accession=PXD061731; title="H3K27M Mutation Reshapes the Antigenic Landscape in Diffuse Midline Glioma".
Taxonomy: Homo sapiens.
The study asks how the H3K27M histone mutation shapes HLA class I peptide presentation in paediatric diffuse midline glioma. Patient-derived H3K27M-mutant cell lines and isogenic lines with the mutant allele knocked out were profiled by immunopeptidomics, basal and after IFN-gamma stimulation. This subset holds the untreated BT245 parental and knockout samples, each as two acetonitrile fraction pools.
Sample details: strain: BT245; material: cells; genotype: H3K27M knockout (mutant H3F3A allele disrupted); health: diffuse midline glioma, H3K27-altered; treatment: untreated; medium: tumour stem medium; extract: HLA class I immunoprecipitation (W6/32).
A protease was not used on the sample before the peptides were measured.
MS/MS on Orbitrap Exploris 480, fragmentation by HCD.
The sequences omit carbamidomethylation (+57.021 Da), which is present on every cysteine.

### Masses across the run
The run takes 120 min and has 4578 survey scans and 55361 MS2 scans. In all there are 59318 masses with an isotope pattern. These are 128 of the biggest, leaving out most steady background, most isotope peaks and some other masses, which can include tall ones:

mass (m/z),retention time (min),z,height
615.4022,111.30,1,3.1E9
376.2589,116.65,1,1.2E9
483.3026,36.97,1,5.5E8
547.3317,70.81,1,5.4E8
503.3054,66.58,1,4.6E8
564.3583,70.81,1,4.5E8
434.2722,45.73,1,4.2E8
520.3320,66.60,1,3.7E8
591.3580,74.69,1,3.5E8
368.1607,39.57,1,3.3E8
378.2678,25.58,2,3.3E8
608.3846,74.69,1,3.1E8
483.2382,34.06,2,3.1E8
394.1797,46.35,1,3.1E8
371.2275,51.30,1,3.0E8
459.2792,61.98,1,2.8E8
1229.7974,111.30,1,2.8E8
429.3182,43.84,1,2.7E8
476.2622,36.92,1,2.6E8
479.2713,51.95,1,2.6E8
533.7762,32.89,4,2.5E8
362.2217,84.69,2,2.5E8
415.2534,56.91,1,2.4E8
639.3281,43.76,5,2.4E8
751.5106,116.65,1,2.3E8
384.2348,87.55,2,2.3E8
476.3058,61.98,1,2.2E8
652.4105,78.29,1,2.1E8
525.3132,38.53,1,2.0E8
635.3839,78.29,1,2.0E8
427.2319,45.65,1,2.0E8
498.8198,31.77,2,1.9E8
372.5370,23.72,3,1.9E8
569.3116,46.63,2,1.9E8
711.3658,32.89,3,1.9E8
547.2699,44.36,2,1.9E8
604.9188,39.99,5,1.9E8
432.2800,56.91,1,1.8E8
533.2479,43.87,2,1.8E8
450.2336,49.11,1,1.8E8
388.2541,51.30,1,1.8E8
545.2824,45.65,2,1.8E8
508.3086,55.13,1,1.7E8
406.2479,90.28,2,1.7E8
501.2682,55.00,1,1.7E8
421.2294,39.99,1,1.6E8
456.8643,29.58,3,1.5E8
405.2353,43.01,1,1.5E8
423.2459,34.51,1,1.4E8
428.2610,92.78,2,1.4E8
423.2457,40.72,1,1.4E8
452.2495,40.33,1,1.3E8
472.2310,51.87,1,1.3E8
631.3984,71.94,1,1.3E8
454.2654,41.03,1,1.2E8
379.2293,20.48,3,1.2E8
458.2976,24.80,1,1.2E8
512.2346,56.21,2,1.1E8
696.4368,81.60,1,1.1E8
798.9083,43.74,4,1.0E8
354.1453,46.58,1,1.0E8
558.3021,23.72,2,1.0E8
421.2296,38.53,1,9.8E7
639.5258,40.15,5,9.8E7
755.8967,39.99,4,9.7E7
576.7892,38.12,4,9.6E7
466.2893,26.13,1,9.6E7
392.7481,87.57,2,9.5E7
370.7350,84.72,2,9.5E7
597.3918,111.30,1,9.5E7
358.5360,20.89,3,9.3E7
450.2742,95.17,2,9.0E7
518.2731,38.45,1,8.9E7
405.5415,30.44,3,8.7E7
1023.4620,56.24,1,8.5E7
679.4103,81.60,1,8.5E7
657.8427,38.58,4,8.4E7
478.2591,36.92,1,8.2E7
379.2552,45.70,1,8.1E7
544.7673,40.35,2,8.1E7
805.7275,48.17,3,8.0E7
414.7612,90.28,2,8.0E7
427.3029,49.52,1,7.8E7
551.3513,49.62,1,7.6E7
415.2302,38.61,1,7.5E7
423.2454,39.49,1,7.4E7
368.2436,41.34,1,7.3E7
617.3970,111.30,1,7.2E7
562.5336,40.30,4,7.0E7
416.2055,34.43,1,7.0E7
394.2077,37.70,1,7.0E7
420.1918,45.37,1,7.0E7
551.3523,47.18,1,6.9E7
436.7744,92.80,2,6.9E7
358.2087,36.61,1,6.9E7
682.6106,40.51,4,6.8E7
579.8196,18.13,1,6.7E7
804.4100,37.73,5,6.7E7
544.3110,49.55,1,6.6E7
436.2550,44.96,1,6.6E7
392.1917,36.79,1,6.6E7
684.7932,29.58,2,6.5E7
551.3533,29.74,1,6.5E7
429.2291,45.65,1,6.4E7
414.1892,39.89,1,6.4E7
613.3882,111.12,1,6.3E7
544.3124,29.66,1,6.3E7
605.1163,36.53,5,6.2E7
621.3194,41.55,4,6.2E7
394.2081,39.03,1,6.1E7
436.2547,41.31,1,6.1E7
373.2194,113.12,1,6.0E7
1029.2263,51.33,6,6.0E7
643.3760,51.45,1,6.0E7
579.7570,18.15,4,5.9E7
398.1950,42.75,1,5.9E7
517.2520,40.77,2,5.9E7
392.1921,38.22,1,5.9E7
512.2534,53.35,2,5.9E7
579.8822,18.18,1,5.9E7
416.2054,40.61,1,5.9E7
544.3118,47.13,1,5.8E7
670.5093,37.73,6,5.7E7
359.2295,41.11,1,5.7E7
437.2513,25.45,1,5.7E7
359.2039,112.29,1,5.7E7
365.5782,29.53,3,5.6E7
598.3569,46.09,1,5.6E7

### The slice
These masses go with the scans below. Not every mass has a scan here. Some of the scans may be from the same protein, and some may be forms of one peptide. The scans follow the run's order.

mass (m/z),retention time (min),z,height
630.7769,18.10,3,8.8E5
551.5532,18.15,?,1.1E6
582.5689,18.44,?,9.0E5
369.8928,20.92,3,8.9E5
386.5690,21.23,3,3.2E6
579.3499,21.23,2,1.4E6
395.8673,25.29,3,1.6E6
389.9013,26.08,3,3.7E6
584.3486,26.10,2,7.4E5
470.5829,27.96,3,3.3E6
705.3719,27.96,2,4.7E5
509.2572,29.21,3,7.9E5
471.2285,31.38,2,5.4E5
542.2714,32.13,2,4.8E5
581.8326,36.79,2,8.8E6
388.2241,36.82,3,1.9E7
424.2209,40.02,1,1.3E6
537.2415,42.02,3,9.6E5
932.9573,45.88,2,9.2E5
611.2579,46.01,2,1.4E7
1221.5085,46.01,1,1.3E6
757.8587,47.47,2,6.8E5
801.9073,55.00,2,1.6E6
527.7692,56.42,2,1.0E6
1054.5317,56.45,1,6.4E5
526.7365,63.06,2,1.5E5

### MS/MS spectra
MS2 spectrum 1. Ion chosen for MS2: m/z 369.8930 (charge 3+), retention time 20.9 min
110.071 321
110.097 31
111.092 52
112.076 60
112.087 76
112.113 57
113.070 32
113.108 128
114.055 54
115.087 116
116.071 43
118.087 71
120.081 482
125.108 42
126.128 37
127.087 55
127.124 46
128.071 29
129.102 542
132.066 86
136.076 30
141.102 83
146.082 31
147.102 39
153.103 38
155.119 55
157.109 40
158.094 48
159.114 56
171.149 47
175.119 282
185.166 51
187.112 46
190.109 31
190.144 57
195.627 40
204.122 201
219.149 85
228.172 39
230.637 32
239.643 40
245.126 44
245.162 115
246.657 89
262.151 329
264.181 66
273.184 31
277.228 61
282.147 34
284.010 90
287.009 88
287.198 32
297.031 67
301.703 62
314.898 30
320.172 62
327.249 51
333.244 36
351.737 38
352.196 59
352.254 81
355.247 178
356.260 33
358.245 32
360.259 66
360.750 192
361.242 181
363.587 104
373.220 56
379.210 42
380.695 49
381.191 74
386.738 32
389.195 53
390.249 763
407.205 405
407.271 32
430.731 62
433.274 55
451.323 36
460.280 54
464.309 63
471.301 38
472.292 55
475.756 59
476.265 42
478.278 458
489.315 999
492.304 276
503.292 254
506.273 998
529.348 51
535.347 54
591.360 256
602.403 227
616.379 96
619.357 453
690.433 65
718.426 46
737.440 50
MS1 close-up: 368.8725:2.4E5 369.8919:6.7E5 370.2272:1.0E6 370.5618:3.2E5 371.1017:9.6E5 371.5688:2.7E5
Possible sequences:
#1 RYSVIVKSR	99%
Fragment annotation:
- 489.315: y4
- 506.273: b4
- 390.249: y3
- 478.278: a4
- 619.357: b5
- 407.205: b3
- 262.151: y2
- 175.119: y1
- 591.360: a5
- 602.403: y5
- 245.162: y4²⁺
- 112.087: imm(R-NH3)
- 690.433: a6
- 320.172: b2
- 301.703: y5²⁺
- 373.220: y3-NH3
- 472.292: y4-NH3
- 389.195: b3-H2O
- 158.094: y1-NH3
- 718.426: b6
- 187.112: y3-NH3²⁺
- 245.126: y2-NH3
- 379.210: a3
- 157.109: y1-H2O
- 195.627: y3²⁺
- 228.172: VK internal
- 471.301: y4-H2O
- 136.076: imm(Y)
Looks chimeric with: RVVHIIQSR (3+, m/z 369.90): b3 355.247, b4 492.304, y4 503.292, y5 616.379

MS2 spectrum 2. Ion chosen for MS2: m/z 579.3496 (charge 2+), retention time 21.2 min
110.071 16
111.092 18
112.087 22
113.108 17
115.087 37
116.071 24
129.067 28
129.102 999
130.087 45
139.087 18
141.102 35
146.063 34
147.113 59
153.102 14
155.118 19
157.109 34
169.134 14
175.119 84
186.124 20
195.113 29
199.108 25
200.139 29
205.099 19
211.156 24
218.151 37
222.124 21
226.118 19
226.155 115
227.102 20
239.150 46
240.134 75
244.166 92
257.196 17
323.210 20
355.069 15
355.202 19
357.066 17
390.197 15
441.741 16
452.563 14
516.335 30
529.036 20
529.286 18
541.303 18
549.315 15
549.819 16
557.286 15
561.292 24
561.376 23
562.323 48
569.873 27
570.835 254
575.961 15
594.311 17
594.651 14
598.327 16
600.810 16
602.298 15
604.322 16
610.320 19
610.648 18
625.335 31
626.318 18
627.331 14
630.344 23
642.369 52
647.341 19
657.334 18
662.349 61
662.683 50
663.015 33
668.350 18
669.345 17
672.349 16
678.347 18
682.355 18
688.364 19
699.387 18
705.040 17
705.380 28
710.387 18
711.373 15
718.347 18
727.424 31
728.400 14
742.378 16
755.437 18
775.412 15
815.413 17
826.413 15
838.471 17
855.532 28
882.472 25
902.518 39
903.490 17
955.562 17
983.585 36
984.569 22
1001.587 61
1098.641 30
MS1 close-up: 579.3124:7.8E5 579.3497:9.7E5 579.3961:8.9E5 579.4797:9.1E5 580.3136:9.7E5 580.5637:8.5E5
Possible sequences:
#1 RVFLPNKQR	99%
Fragment annotation:
- 570.835: prec-NH3²⁺
- 175.119: y1
- 1001.587: y8
- 642.369: y5
- 239.150: b2-NH3
- 902.518: y7
- 983.585: b8
- 157.109: y1-H2O
- 625.335: y5-NH3
- 727.424: b6
- 516.335: b4
- 855.532: b7
- 984.569: y8-NH3
- 112.087: imm(R-NH3)
- 755.437: y6
- 710.387: b6-NH3

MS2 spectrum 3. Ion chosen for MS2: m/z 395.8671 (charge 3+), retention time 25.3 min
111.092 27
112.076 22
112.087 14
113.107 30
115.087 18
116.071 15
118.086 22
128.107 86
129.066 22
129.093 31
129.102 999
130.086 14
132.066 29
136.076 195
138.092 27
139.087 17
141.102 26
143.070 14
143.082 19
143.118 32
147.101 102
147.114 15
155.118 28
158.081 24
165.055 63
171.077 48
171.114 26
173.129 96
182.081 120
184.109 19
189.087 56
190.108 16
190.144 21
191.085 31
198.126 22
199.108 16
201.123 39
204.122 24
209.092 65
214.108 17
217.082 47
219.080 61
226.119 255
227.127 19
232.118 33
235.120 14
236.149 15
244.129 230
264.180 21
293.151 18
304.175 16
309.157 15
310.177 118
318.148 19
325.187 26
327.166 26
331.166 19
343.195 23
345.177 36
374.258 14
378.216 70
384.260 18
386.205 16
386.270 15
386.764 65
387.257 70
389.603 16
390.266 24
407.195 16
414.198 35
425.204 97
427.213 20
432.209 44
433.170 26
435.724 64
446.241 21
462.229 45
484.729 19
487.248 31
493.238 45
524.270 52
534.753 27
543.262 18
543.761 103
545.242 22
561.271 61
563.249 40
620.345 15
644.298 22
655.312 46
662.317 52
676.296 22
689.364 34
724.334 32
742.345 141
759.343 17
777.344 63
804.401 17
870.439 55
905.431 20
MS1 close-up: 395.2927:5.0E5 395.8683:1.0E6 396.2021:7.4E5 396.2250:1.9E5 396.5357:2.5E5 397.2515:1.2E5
Possible sequences:
#1 VTDKSMVDKY	99%
Fragment annotation:
- 136.076: imm(Y)
- 742.345: y6
- 182.081: y1
- 310.177: y2
- 543.761: y9²⁺
- 425.204: y3
- 173.129: a2
- 435.724: y7²⁺
- 870.439: y7
- 524.270: y4
- 662.317: b6
- 655.312: y5
- 493.238: y8²⁺
- 432.209: TDKS internal
- 201.123: b2
- 345.177: TDK internal
- 724.334: y6-H2O
- 534.753: y9-H2O²⁺
- 327.166: TDK-H2O internal
- 343.195: VDK internal
- 446.241: KSMV internal
- 318.148: SMV internal
- 293.151: y2-NH3
- 407.195: y3-H2O

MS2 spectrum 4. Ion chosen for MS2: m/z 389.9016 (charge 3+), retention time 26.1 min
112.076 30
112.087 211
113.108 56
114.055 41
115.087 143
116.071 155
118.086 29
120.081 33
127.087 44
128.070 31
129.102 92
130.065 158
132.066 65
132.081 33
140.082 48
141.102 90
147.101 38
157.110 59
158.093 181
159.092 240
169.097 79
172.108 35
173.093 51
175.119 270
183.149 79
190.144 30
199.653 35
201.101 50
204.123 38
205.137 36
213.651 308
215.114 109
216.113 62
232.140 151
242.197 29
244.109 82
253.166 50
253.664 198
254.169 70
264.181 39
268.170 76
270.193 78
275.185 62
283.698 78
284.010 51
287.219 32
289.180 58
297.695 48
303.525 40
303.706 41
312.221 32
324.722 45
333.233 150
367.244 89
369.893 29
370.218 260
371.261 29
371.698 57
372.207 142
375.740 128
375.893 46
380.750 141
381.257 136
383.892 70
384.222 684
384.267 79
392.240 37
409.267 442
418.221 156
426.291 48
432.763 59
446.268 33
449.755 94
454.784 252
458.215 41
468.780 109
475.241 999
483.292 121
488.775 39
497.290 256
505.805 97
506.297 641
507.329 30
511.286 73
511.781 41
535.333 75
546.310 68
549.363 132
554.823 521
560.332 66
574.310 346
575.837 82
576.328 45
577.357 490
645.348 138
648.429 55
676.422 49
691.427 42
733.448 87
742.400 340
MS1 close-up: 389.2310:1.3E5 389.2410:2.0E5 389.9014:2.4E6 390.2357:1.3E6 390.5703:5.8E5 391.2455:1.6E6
Possible sequences:
#1 RIRPAVGWGR	99%
Fragment annotation:
- 475.241: y4
- 384.222: prec-NH3³⁺
- 506.297: y9²⁺
- 577.357: b5-NH3
- 409.267: b3-NH3
- 574.310: y5
- 742.400: y7
- 213.651: b3²⁺
- 175.119: y1
- 497.290: b9²⁺
- 159.092: imm(W)
- 112.087: imm(R-NH3)
- 253.664: b4-NH3²⁺
- 158.093: y1-NH3
- 418.221: y3
- 232.140: y2
- 645.348: y6
- 375.740: b7²⁺
- 215.114: y2-NH3
- 468.780: b8²⁺
- 449.755: y8²⁺
- 141.102: PA-CO internal
- 367.244: IRP internal
- 733.448: b7-NH3
- 244.109: GW internal
- 169.097: PA internal
- 270.193: b2
- 216.113: GW-CO internal
- 157.110: y1-H2O
- 289.180: b5-NH3²⁺
- 253.166: b2-NH3
- 201.101: y3-NH3²⁺
- 676.422: b6-NH3
- 297.695: b5²⁺
- 426.291: b3
- 127.087: b2-NH3²⁺
- 458.215: y4-NH3
- 488.775: b9-NH3²⁺
- 205.137: b3-NH3²⁺
- 242.197: a2

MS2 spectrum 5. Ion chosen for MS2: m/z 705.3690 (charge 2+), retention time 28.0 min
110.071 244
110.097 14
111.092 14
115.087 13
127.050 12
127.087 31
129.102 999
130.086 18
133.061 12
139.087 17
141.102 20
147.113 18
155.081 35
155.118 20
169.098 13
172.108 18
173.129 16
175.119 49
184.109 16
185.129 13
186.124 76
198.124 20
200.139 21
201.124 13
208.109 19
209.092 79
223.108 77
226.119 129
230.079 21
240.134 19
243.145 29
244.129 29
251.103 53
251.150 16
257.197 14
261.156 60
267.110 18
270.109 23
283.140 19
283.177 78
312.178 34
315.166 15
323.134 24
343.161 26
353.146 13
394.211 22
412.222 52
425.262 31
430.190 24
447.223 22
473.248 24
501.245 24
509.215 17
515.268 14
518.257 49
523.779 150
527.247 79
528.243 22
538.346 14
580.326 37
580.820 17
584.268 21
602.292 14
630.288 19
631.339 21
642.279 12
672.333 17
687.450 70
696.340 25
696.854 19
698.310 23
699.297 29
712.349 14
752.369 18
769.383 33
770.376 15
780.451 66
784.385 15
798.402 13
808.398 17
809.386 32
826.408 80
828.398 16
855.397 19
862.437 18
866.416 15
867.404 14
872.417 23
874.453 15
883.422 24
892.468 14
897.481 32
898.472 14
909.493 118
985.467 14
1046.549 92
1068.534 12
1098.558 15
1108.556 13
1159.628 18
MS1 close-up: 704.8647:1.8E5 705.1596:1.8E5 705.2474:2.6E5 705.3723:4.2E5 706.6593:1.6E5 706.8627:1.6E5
Possible sequences:
#1 SYLHENQIIHR	99%
Fragment annotation:
- 110.071: imm(H)
- 523.779: y8²⁺
- 909.493: y7
- 1046.549: y8
- 223.108: a2
- 780.451: y6
- 251.103: b2
- 175.119: y1
- 580.326: y9²⁺
- 312.178: y2
- 425.262: y3
- 473.248: a4
- 501.245: b4
- 696.854: prec-NH3²⁺
- 630.288: b5
- 1159.628: y9
- 1098.558: b9
- 985.467: b8
- 515.268: y8-NH3²⁺
- 602.292: a5
- 538.346: y4
- 892.468: y7-NH3

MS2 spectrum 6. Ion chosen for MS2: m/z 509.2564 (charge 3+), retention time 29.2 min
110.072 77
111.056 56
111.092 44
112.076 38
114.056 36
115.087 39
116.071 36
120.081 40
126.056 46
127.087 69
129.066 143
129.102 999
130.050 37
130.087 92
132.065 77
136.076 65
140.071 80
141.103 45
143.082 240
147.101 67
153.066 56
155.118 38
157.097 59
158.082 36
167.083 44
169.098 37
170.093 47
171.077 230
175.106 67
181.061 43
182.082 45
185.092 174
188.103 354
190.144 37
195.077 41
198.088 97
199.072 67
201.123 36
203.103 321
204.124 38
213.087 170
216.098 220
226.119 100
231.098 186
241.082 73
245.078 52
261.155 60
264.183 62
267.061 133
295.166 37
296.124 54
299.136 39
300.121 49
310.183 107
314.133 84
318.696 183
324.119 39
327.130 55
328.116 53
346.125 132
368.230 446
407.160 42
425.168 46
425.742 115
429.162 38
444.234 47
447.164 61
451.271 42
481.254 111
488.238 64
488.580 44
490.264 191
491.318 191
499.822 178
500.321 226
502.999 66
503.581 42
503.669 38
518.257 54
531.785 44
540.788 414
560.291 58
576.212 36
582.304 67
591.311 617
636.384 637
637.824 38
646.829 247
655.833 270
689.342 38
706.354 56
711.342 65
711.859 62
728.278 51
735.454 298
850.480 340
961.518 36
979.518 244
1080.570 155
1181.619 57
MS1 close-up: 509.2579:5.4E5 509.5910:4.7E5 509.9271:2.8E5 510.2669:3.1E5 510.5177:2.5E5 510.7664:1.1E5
Possible sequences:
#1 NTETTEDVKGRIY	99%
Fragment annotation:
- 636.384: y5
- 591.311: y10²⁺
- 368.230: y6²⁺
- 540.788: y9²⁺
- 188.103: a2
- 850.480: y7
- 203.103: TT internal
- 735.454: y6
- 655.833: y11²⁺
- 646.829: y11-H2O²⁺
- 979.518: y8
- 216.098: b2
- 490.264: y8²⁺
- 231.098: TE internal
- 318.696: y5²⁺
- 185.092: TT-H2O internal
- 213.087: TE-H2O internal
- 1080.570: y9
- 346.125: TED internal
- 425.742: y7²⁺
- 310.183: y5-NH3²⁺
- 198.088: b2-H2O
- 582.304: y10-H2O²⁺
- 199.072: b2-NH3
- 175.106: TT-CO internal
- 136.076: imm(Y)
- 1181.619: y10
- 706.354: y12²⁺
- 327.130: b3-H2O
- 328.116: b3-NH3
- 245.078: ED internal
- 182.082: y1
- 531.785: y9-H2O²⁺
- 451.271: y3
- 503.581: prec-NH3³⁺
- 429.162: b4-NH3
- 295.166: y2
- 961.518: y8-H2O

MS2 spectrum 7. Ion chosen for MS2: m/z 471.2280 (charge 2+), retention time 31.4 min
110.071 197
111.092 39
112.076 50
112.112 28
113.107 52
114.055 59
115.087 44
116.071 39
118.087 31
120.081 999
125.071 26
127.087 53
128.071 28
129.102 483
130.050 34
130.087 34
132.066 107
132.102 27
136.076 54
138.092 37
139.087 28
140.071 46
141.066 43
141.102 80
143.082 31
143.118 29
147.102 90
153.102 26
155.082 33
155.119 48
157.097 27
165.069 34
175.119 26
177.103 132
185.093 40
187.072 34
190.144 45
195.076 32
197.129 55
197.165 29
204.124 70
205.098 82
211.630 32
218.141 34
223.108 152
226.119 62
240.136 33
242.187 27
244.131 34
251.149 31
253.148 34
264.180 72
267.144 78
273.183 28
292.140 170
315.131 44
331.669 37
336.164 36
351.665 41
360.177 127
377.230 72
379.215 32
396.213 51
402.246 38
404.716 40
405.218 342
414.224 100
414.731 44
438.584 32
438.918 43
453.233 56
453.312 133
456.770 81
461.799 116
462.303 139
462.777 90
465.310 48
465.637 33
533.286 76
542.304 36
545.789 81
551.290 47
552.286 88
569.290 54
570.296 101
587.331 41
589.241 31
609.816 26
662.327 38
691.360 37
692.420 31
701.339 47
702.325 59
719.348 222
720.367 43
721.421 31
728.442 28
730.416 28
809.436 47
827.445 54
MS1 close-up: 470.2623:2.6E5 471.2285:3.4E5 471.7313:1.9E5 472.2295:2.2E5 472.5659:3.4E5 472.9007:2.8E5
Possible sequences:
#1 PGHLQEGFG	80%
Fragment annotation:
- 120.081: imm(F)
- 405.218: b4
- 719.348: b7
- 110.071: imm(H)
- 292.140: b3
- 223.108: y2
- 360.177: b7²⁺
- 205.098: y2-H2O
- 267.144: b5²⁺
- 533.286: b5
- 377.230: a4
- 702.325: b7-NH3
- 127.087: a2
- 701.339: b7-H2O
- 315.131: QEG internal
- 351.665: b7-NH3²⁺
- 662.327: b6
- 331.669: b6²⁺
- 155.082: b2

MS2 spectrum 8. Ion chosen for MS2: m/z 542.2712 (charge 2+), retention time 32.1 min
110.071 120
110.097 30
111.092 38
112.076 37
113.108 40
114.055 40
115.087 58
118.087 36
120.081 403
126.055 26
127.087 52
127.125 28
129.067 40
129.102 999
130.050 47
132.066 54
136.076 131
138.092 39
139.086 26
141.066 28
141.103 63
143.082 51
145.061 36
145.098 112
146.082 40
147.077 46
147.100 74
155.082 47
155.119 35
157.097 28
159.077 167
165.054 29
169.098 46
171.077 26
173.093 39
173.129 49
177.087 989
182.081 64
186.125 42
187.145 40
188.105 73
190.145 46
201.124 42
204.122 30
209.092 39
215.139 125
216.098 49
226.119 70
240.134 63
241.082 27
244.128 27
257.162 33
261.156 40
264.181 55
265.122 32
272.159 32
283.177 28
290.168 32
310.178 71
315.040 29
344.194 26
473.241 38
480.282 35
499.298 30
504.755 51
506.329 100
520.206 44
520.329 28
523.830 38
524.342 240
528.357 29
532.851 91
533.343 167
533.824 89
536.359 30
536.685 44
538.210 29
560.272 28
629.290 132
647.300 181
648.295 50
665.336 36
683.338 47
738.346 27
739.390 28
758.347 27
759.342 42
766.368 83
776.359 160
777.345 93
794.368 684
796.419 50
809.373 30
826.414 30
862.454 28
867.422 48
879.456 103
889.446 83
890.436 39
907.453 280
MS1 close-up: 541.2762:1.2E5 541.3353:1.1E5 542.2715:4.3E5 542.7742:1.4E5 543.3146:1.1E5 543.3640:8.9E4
Possible sequences:
#1 KQSESSFITG	99%
Fragment annotation:
- 177.087: y2
- 794.368: b7
- 120.081: imm(F)
- 907.453: b8
- 647.300: b6
- 159.077: y2-H2O
- 776.359: b7-H2O
- 629.290: b6-H2O
- 215.139: IT internal
- 879.456: a8
- 777.345: b7-NH3
- 889.446: b8-H2O
- 188.105: QS-CO internal
- 240.134: b2-NH3
- 504.755: b9²⁺
- 216.098: QS internal
- 187.145: IT-CO internal
- 890.436: b8-NH3
- 473.241: b4
- 257.162: b2
- 290.168: y3
- 272.159: y3-H2O
- 809.373: y8-H2O
- 560.272: b5
- 344.194: b3

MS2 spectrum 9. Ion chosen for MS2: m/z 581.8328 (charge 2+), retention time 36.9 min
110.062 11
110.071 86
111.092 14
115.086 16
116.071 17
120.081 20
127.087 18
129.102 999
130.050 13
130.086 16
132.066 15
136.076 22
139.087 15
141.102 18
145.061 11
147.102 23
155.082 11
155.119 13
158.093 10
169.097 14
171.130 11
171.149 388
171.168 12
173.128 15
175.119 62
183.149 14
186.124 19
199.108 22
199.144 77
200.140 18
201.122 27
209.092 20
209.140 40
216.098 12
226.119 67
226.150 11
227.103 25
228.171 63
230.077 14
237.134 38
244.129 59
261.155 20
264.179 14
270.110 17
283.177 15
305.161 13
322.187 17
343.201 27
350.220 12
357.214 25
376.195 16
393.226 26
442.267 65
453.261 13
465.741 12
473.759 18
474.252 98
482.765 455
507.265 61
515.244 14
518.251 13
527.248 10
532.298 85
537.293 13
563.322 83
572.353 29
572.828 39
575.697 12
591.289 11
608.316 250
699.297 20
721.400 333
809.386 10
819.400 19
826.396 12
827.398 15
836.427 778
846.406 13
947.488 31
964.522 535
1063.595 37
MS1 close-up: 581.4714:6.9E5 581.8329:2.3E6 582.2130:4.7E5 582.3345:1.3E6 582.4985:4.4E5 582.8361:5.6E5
Possible sequences:
#1 VVKDITNAFR	99%
Fragment annotation:
- 836.427: y7
- 964.522: y8
- 482.765: y8²⁺
- 171.149: a2
- 721.400: y6
- 608.316: y5
- 474.252: y8-NH3²⁺
- 532.298: y9²⁺
- 199.144: b2
- 442.267: b4
- 228.171: VK internal
- 175.119: y1
- 507.265: y4
- 244.129: KD internal
- 572.828: prec-H2O²⁺
- 1063.595: y9
- 947.488: y8-NH3
- 393.226: y3
- 357.214: KDI internal
- 120.081: imm(F)
- 819.400: y7-NH3
- 473.759: y8-H2O²⁺
- 322.187: y2
- 376.195: y3-NH3
- 305.161: y2-NH3
- 216.098: TN internal
- 591.289: y5-NH3
- 158.093: y1-NH3

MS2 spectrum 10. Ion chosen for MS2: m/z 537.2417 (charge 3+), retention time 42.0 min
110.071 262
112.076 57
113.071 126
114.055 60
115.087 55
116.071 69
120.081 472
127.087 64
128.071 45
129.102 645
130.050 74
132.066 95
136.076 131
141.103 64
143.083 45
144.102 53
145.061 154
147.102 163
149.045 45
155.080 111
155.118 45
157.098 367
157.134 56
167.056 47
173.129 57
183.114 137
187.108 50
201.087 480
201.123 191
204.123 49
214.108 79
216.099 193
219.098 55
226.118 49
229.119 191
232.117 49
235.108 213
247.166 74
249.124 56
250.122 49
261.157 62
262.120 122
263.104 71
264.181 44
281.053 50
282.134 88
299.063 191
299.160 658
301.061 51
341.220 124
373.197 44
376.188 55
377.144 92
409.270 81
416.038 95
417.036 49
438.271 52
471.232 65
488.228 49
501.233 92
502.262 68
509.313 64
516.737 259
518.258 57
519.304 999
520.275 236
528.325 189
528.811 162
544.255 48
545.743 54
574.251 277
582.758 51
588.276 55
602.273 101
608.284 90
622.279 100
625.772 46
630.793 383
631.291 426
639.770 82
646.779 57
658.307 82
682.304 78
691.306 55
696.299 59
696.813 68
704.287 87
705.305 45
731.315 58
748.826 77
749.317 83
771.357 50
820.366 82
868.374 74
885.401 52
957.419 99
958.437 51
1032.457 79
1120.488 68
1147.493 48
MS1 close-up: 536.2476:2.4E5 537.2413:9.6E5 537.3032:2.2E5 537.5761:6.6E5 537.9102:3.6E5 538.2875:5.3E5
Possible sequences:
#1 LDFNYHRQEGMEA	99%
Fragment annotation:
- 201.087: y2-H2O
- 120.081: imm(F)
- 631.291: b10²⁺ iso1
- 630.793: b10²⁺
- 110.071: imm(H)
- 201.123: a2
- 229.119: b2
- 136.076: imm(Y)
- 602.273: b9²⁺
- 622.279: b10-NH3²⁺
- 957.419: y8
- 377.144: DFN internal
- 820.366: y7
- 682.304: y11-H2O²⁺
- 748.826: y12²⁺
- 1120.488: y9
- 471.232: RQEG internal
- 691.306: y11²⁺
- 376.188: b3
- 219.098: y2

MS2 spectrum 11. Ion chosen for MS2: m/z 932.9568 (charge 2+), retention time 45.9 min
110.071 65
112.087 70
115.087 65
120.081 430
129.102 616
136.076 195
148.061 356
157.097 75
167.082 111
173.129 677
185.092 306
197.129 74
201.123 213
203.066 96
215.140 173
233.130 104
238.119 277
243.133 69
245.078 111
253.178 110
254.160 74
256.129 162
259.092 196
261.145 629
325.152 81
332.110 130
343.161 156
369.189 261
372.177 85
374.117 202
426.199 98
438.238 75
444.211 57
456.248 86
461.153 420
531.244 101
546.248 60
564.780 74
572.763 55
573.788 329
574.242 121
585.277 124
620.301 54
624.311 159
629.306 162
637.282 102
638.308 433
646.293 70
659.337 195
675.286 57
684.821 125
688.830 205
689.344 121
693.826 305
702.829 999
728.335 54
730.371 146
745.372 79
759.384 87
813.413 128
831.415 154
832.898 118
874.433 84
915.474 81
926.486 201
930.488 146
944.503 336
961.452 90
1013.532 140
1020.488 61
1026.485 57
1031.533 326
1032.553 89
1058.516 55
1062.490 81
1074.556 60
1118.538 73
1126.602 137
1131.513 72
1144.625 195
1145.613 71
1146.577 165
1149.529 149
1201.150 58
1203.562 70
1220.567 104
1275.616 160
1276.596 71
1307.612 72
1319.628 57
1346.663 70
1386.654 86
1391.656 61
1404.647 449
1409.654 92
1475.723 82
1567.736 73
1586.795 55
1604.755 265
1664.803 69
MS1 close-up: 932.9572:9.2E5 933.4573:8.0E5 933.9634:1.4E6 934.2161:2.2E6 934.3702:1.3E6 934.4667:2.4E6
Possible sequences:
#1 SLPSASTSKATISDEEIE	99%
Fragment annotation:
- 173.129: a2
- 261.145: y2
- 461.153: SDEE internal
- 148.061: y1
- 1031.533: b11
- 238.119: PSA-H2O internal
- 1604.755: b16
- 201.123: b2
- 374.117: DEE internal
- 1144.625: b12
- 256.129: PSA internal
- 343.161: PSAS internal
- 930.488: b10
- 1013.532: b11-H2O
- 1126.602: b12-H2O
- 332.110: SDE internal
- 832.898: y16²⁺
- 531.244: PSASTS internal
- 1409.654: y13
- 456.248: b5
- 372.177: y3-H2O
- 1475.723: b15
- 438.238: b5-H2O
- 1567.736: y15
- 1203.562: y11-H2O
- 1346.663: b14
- 243.133: y2-H2O
- 1664.803: y16
- 1391.656: y13-H2O
- 444.211: PSAST internal

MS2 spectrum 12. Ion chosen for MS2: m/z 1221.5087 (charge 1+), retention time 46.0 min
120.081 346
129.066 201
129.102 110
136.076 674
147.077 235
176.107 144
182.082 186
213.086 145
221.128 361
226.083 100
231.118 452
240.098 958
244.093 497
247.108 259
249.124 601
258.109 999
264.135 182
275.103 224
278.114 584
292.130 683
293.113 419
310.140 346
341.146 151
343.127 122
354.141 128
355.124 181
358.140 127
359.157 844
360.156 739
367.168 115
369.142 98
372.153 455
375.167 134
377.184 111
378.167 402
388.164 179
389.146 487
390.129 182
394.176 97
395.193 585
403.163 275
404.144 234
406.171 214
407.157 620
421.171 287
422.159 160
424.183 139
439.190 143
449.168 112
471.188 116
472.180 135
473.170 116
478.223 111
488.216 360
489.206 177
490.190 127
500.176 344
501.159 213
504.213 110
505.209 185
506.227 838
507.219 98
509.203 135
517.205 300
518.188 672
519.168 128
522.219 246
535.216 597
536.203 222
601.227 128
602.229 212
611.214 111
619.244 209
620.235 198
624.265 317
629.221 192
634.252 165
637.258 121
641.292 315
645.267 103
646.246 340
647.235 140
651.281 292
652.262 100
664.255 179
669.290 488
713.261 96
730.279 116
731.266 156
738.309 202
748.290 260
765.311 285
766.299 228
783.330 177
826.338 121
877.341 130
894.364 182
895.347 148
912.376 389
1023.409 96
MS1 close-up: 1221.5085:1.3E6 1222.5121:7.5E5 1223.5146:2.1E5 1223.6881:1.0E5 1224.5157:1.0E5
Possible sequences:
#1 FTEQYNEQY	99%
Fragment annotation:
- 359.157: TEQ internal
- 506.227: b4
- 292.130: y2-H2O
- 136.076: imm(Y)
- 407.157: YNE internal
- 249.124: b2
- 535.216: y4-H2O
- 669.290: b5
- 389.146: YNE-H2O internal
- 372.153: NEQ internal
- 378.167: b3
- 912.376: b7
- 221.128: a2
- 488.216: b4-H2O
- 120.081: imm(F)
- 310.140: y2
- 641.292: a5
- 651.281: b5-H2O
- 421.171: y3-H2O
- 522.219: TEQY internal
- 766.299: b6-NH3
- 536.203: y4-NH3
- 406.171: QYN internal
- 182.082: y1
- 894.364: b7-H2O
- 783.330: b6
- 341.146: TEQ-H2O internal
- 895.347: b7-NH3
- 354.141: NEQ-H2O internal
- 826.338: y6-H2O
- 652.262: b5-NH3
- 1023.409: b8-NH3

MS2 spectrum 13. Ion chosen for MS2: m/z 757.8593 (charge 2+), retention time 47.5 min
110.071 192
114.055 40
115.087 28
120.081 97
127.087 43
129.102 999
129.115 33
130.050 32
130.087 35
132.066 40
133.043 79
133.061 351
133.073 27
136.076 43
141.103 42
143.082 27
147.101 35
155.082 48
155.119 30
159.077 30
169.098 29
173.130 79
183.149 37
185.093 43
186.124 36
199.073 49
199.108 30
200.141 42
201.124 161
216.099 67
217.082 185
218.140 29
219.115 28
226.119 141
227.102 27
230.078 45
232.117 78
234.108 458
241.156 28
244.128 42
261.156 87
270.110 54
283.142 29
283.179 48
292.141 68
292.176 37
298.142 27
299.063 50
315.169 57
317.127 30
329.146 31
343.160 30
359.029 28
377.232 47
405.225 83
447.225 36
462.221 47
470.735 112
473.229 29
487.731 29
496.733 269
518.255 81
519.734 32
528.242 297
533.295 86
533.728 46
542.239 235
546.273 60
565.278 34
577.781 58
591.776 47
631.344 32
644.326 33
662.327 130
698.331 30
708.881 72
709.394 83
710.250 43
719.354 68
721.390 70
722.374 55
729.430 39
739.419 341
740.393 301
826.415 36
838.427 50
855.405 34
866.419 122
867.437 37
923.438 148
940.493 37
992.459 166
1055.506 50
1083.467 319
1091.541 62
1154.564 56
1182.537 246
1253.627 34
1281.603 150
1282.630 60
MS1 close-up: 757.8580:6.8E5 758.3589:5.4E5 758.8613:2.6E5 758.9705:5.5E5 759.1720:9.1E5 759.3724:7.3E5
Possible sequences:
#1 PGHLQEGFGCVVTN	99%
Fragment annotation:
- 234.108: y2
- 133.061: y1
- 1083.467: b10
- 1182.537: b11
- 542.239: b10²⁺
- 110.071: imm(H)
- 217.082: y2-NH3
- 1281.603: b12
- 923.438: b9
- 662.327: b6
- 866.419: b8
- 120.081: imm(F)
- 405.225: b4
- 133.043: imm(C(cam))
- 292.141: b3
- 719.354: b7
- 216.099: y2-H2O
- 315.169: y3-H2O
- 838.427: a8
- 155.082: b2
- 591.776: b11²⁺
- 462.221: b9²⁺
- 377.232: a4
- 533.728: b10-NH3²⁺
- 127.087: a2
- 317.127: GCV internal

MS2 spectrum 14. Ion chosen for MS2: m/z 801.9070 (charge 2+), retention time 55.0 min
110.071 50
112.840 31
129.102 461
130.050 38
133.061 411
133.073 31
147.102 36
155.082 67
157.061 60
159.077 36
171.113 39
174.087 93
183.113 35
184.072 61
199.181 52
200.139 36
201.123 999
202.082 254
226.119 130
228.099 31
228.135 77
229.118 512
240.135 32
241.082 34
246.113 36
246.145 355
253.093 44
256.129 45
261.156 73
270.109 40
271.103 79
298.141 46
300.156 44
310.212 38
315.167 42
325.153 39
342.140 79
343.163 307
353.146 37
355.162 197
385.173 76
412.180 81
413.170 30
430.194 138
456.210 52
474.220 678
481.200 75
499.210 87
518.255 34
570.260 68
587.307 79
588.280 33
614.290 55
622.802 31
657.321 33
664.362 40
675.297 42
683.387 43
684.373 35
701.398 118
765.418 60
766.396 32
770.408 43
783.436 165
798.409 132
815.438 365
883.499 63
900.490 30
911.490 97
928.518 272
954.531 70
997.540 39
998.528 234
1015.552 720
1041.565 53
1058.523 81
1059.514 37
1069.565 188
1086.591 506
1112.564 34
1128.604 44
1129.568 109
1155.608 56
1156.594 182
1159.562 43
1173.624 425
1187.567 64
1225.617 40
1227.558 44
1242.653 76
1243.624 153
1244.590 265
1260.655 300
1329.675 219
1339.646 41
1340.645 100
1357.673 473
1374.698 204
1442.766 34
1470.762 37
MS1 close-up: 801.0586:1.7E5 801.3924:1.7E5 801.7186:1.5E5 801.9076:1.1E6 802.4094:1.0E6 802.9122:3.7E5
Possible sequences:
#1 DINSSASLNREGLLN	99%
Fragment annotation:
- 201.123: a2
- 1015.552: y9
- 229.118: b2
- 1086.591: y10
- 1357.673: b13
- 1173.624: y11
- 133.061: y1
- 815.438: y7
- 246.145: y2
- 343.163: b3
- 1260.655: y12
- 928.518: y8
- 1244.590: b12
- 202.082: NS internal
- 998.528: y9-NH3
- 1329.675: a13
- 1374.698: y13
- 1069.565: y10-NH3
- 1156.594: y11-NH3
- 1243.624: y12-NH3
- 430.194: b4
- 798.409: y7-NH3
- 701.398: y6
- 1340.645: b13-NH3
- 911.490: y8-NH3
- 174.087: NS-CO internal
- 499.210: b5-H2O
- 1058.523: b10
- 412.180: b4-H2O
- 228.135: y2-H2O
- 1242.653: y12-H2O
- 1187.567: b11
- 184.072: NS-H2O internal
- 1155.608: y11-H2O
- 614.290: b12-NH3²⁺
- 1227.558: b12-NH3
- 300.156: EGL internal
- 683.387: y6-H2O
- 675.297: b7
- 315.167: a3
- 997.540: y9-H2O
- 325.153: b3-H2O
- 171.113: GL internal
- 1470.762: b14
- 159.077: SA internal
- 684.373: y6-NH3
- 1442.766: a14
- 622.802: b12²⁺
- 413.170: b4-NH3

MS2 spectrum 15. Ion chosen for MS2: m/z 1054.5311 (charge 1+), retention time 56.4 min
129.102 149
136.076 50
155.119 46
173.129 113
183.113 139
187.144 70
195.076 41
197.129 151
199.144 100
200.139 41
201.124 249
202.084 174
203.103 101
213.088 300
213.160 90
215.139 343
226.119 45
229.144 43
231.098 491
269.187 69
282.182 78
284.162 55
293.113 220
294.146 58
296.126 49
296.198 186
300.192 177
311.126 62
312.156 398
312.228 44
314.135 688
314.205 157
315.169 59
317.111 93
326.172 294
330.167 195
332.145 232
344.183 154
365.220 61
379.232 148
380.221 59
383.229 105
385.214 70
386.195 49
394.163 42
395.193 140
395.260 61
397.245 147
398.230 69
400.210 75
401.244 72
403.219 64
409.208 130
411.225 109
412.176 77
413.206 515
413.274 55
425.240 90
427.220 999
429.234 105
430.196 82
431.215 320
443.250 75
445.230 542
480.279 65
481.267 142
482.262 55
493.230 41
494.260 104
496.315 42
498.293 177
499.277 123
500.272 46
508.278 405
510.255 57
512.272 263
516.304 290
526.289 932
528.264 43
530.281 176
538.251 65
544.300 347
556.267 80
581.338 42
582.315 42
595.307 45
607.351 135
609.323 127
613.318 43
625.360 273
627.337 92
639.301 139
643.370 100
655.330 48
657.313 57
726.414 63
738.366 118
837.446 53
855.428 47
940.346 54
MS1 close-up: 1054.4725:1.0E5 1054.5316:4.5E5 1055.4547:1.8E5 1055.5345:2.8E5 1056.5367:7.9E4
Possible sequences:
#1 LTETVVTEY	99%
Fragment annotation:
- 427.220: b4-H2O
- 526.289: b5-H2O
- 314.135: TET-H2O internal
- 445.230: b4
- 312.156: ETV-H2O internal
- 544.300: b5
- 215.139: b2
- 431.215: TETV internal
- 516.304: a5
- 625.360: b6-H2O
- 332.145: TET internal
- 293.113: y2-H2O
- 330.167: ETV internal
- 300.192: TVV internal
- 344.183: b3
- 429.234: ETVV internal
- 643.370: b6
- 282.182: TVV-H2O internal
- 412.176: y3
- 401.244: TVVT internal
- 187.144: a2
- 726.414: b7-H2O
- 311.126: y2
- 136.076: imm(Y)
- 394.163: y3-H2O
- 493.230: y4-H2O

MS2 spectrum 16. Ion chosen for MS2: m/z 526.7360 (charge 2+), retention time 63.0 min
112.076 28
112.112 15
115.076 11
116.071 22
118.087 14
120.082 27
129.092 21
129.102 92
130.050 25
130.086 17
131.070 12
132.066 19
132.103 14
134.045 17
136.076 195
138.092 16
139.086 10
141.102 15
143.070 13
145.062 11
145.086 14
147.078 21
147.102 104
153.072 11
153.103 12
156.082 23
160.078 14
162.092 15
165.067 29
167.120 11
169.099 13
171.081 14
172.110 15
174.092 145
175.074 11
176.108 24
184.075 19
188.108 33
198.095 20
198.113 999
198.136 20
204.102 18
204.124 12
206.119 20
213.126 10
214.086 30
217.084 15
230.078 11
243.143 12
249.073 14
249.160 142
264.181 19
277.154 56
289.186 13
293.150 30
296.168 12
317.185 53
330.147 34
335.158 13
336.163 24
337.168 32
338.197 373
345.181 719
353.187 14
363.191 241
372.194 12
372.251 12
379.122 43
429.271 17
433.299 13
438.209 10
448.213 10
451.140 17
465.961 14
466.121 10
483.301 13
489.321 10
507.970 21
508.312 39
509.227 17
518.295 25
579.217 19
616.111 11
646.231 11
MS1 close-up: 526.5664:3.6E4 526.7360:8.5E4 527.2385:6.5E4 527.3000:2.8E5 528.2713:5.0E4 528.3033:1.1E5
Possible sequences: unknown

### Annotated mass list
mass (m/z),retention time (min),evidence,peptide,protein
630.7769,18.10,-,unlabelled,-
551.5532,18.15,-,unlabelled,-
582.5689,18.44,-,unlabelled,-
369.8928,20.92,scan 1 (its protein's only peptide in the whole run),RYSVIVKSR,GCLM (rests on one peptide)
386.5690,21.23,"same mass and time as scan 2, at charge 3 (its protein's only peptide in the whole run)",RVFLPNKQR,BRAF (or a close relative) (rests on one peptide)
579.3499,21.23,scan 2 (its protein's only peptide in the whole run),RVFLPNKQR,BRAF (or a close relative) (rests on one peptide)
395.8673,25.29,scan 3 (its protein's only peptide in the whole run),VTDKSMVDKY,ECPAS (rests on one peptide)
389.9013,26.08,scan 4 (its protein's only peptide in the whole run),RIRPAVGWGR,LOXL3 (rests on one peptide)
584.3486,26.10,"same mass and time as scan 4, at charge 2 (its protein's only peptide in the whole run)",RIRPAVGWGR,LOXL3 (rests on one peptide)
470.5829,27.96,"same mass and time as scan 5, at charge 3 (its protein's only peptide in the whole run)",SYLHENQIIHR,MAP3K1 (rests on one peptide)
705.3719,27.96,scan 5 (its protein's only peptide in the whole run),SYLHENQIIHR,MAP3K1 (rests on one peptide)
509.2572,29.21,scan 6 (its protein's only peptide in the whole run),NTETTEDVKGRIY,NCAPD2 (rests on one peptide)
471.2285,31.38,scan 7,PGHLQEGFG (uncertain),"SERBP1, if the peptide is right"
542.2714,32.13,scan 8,KQSESSFITG,ADGRL3
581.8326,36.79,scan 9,VVKDITNAFR,PTAR1
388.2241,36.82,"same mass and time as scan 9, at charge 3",VVKDITNAFR,PTAR1
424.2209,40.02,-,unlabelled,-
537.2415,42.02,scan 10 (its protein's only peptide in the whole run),LDFNYHRQEGMEA,CPM (rests on one peptide)
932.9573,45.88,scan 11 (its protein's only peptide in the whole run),SLPSASTSKATISDEEIE,CHMP2B (rests on one peptide)
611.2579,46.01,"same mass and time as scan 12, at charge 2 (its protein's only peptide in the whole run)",FTEQYNEQY,RBM4B (rests on one peptide)
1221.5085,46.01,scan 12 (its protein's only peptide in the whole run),FTEQYNEQY,RBM4B (rests on one peptide)
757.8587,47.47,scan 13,PGHLQEGFGCVVTN,SERBP1
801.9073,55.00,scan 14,DINSSASLNREGLLN,ADGRL3
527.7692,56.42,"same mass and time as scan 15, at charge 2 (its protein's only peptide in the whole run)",LTETVVTEY,EIF4G2 (rests on one peptide)
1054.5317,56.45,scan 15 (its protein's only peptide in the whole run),LTETVVTEY,EIF4G2 (rests on one peptide)
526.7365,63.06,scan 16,unlabelled,-

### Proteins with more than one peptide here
- Scans 8 and 14: 2 peptides of Adhesion G protein-coupled receptor L3 (ADGRL3, Q9HAR2). These scans cover residues 1162-1186 of its 1447 residues.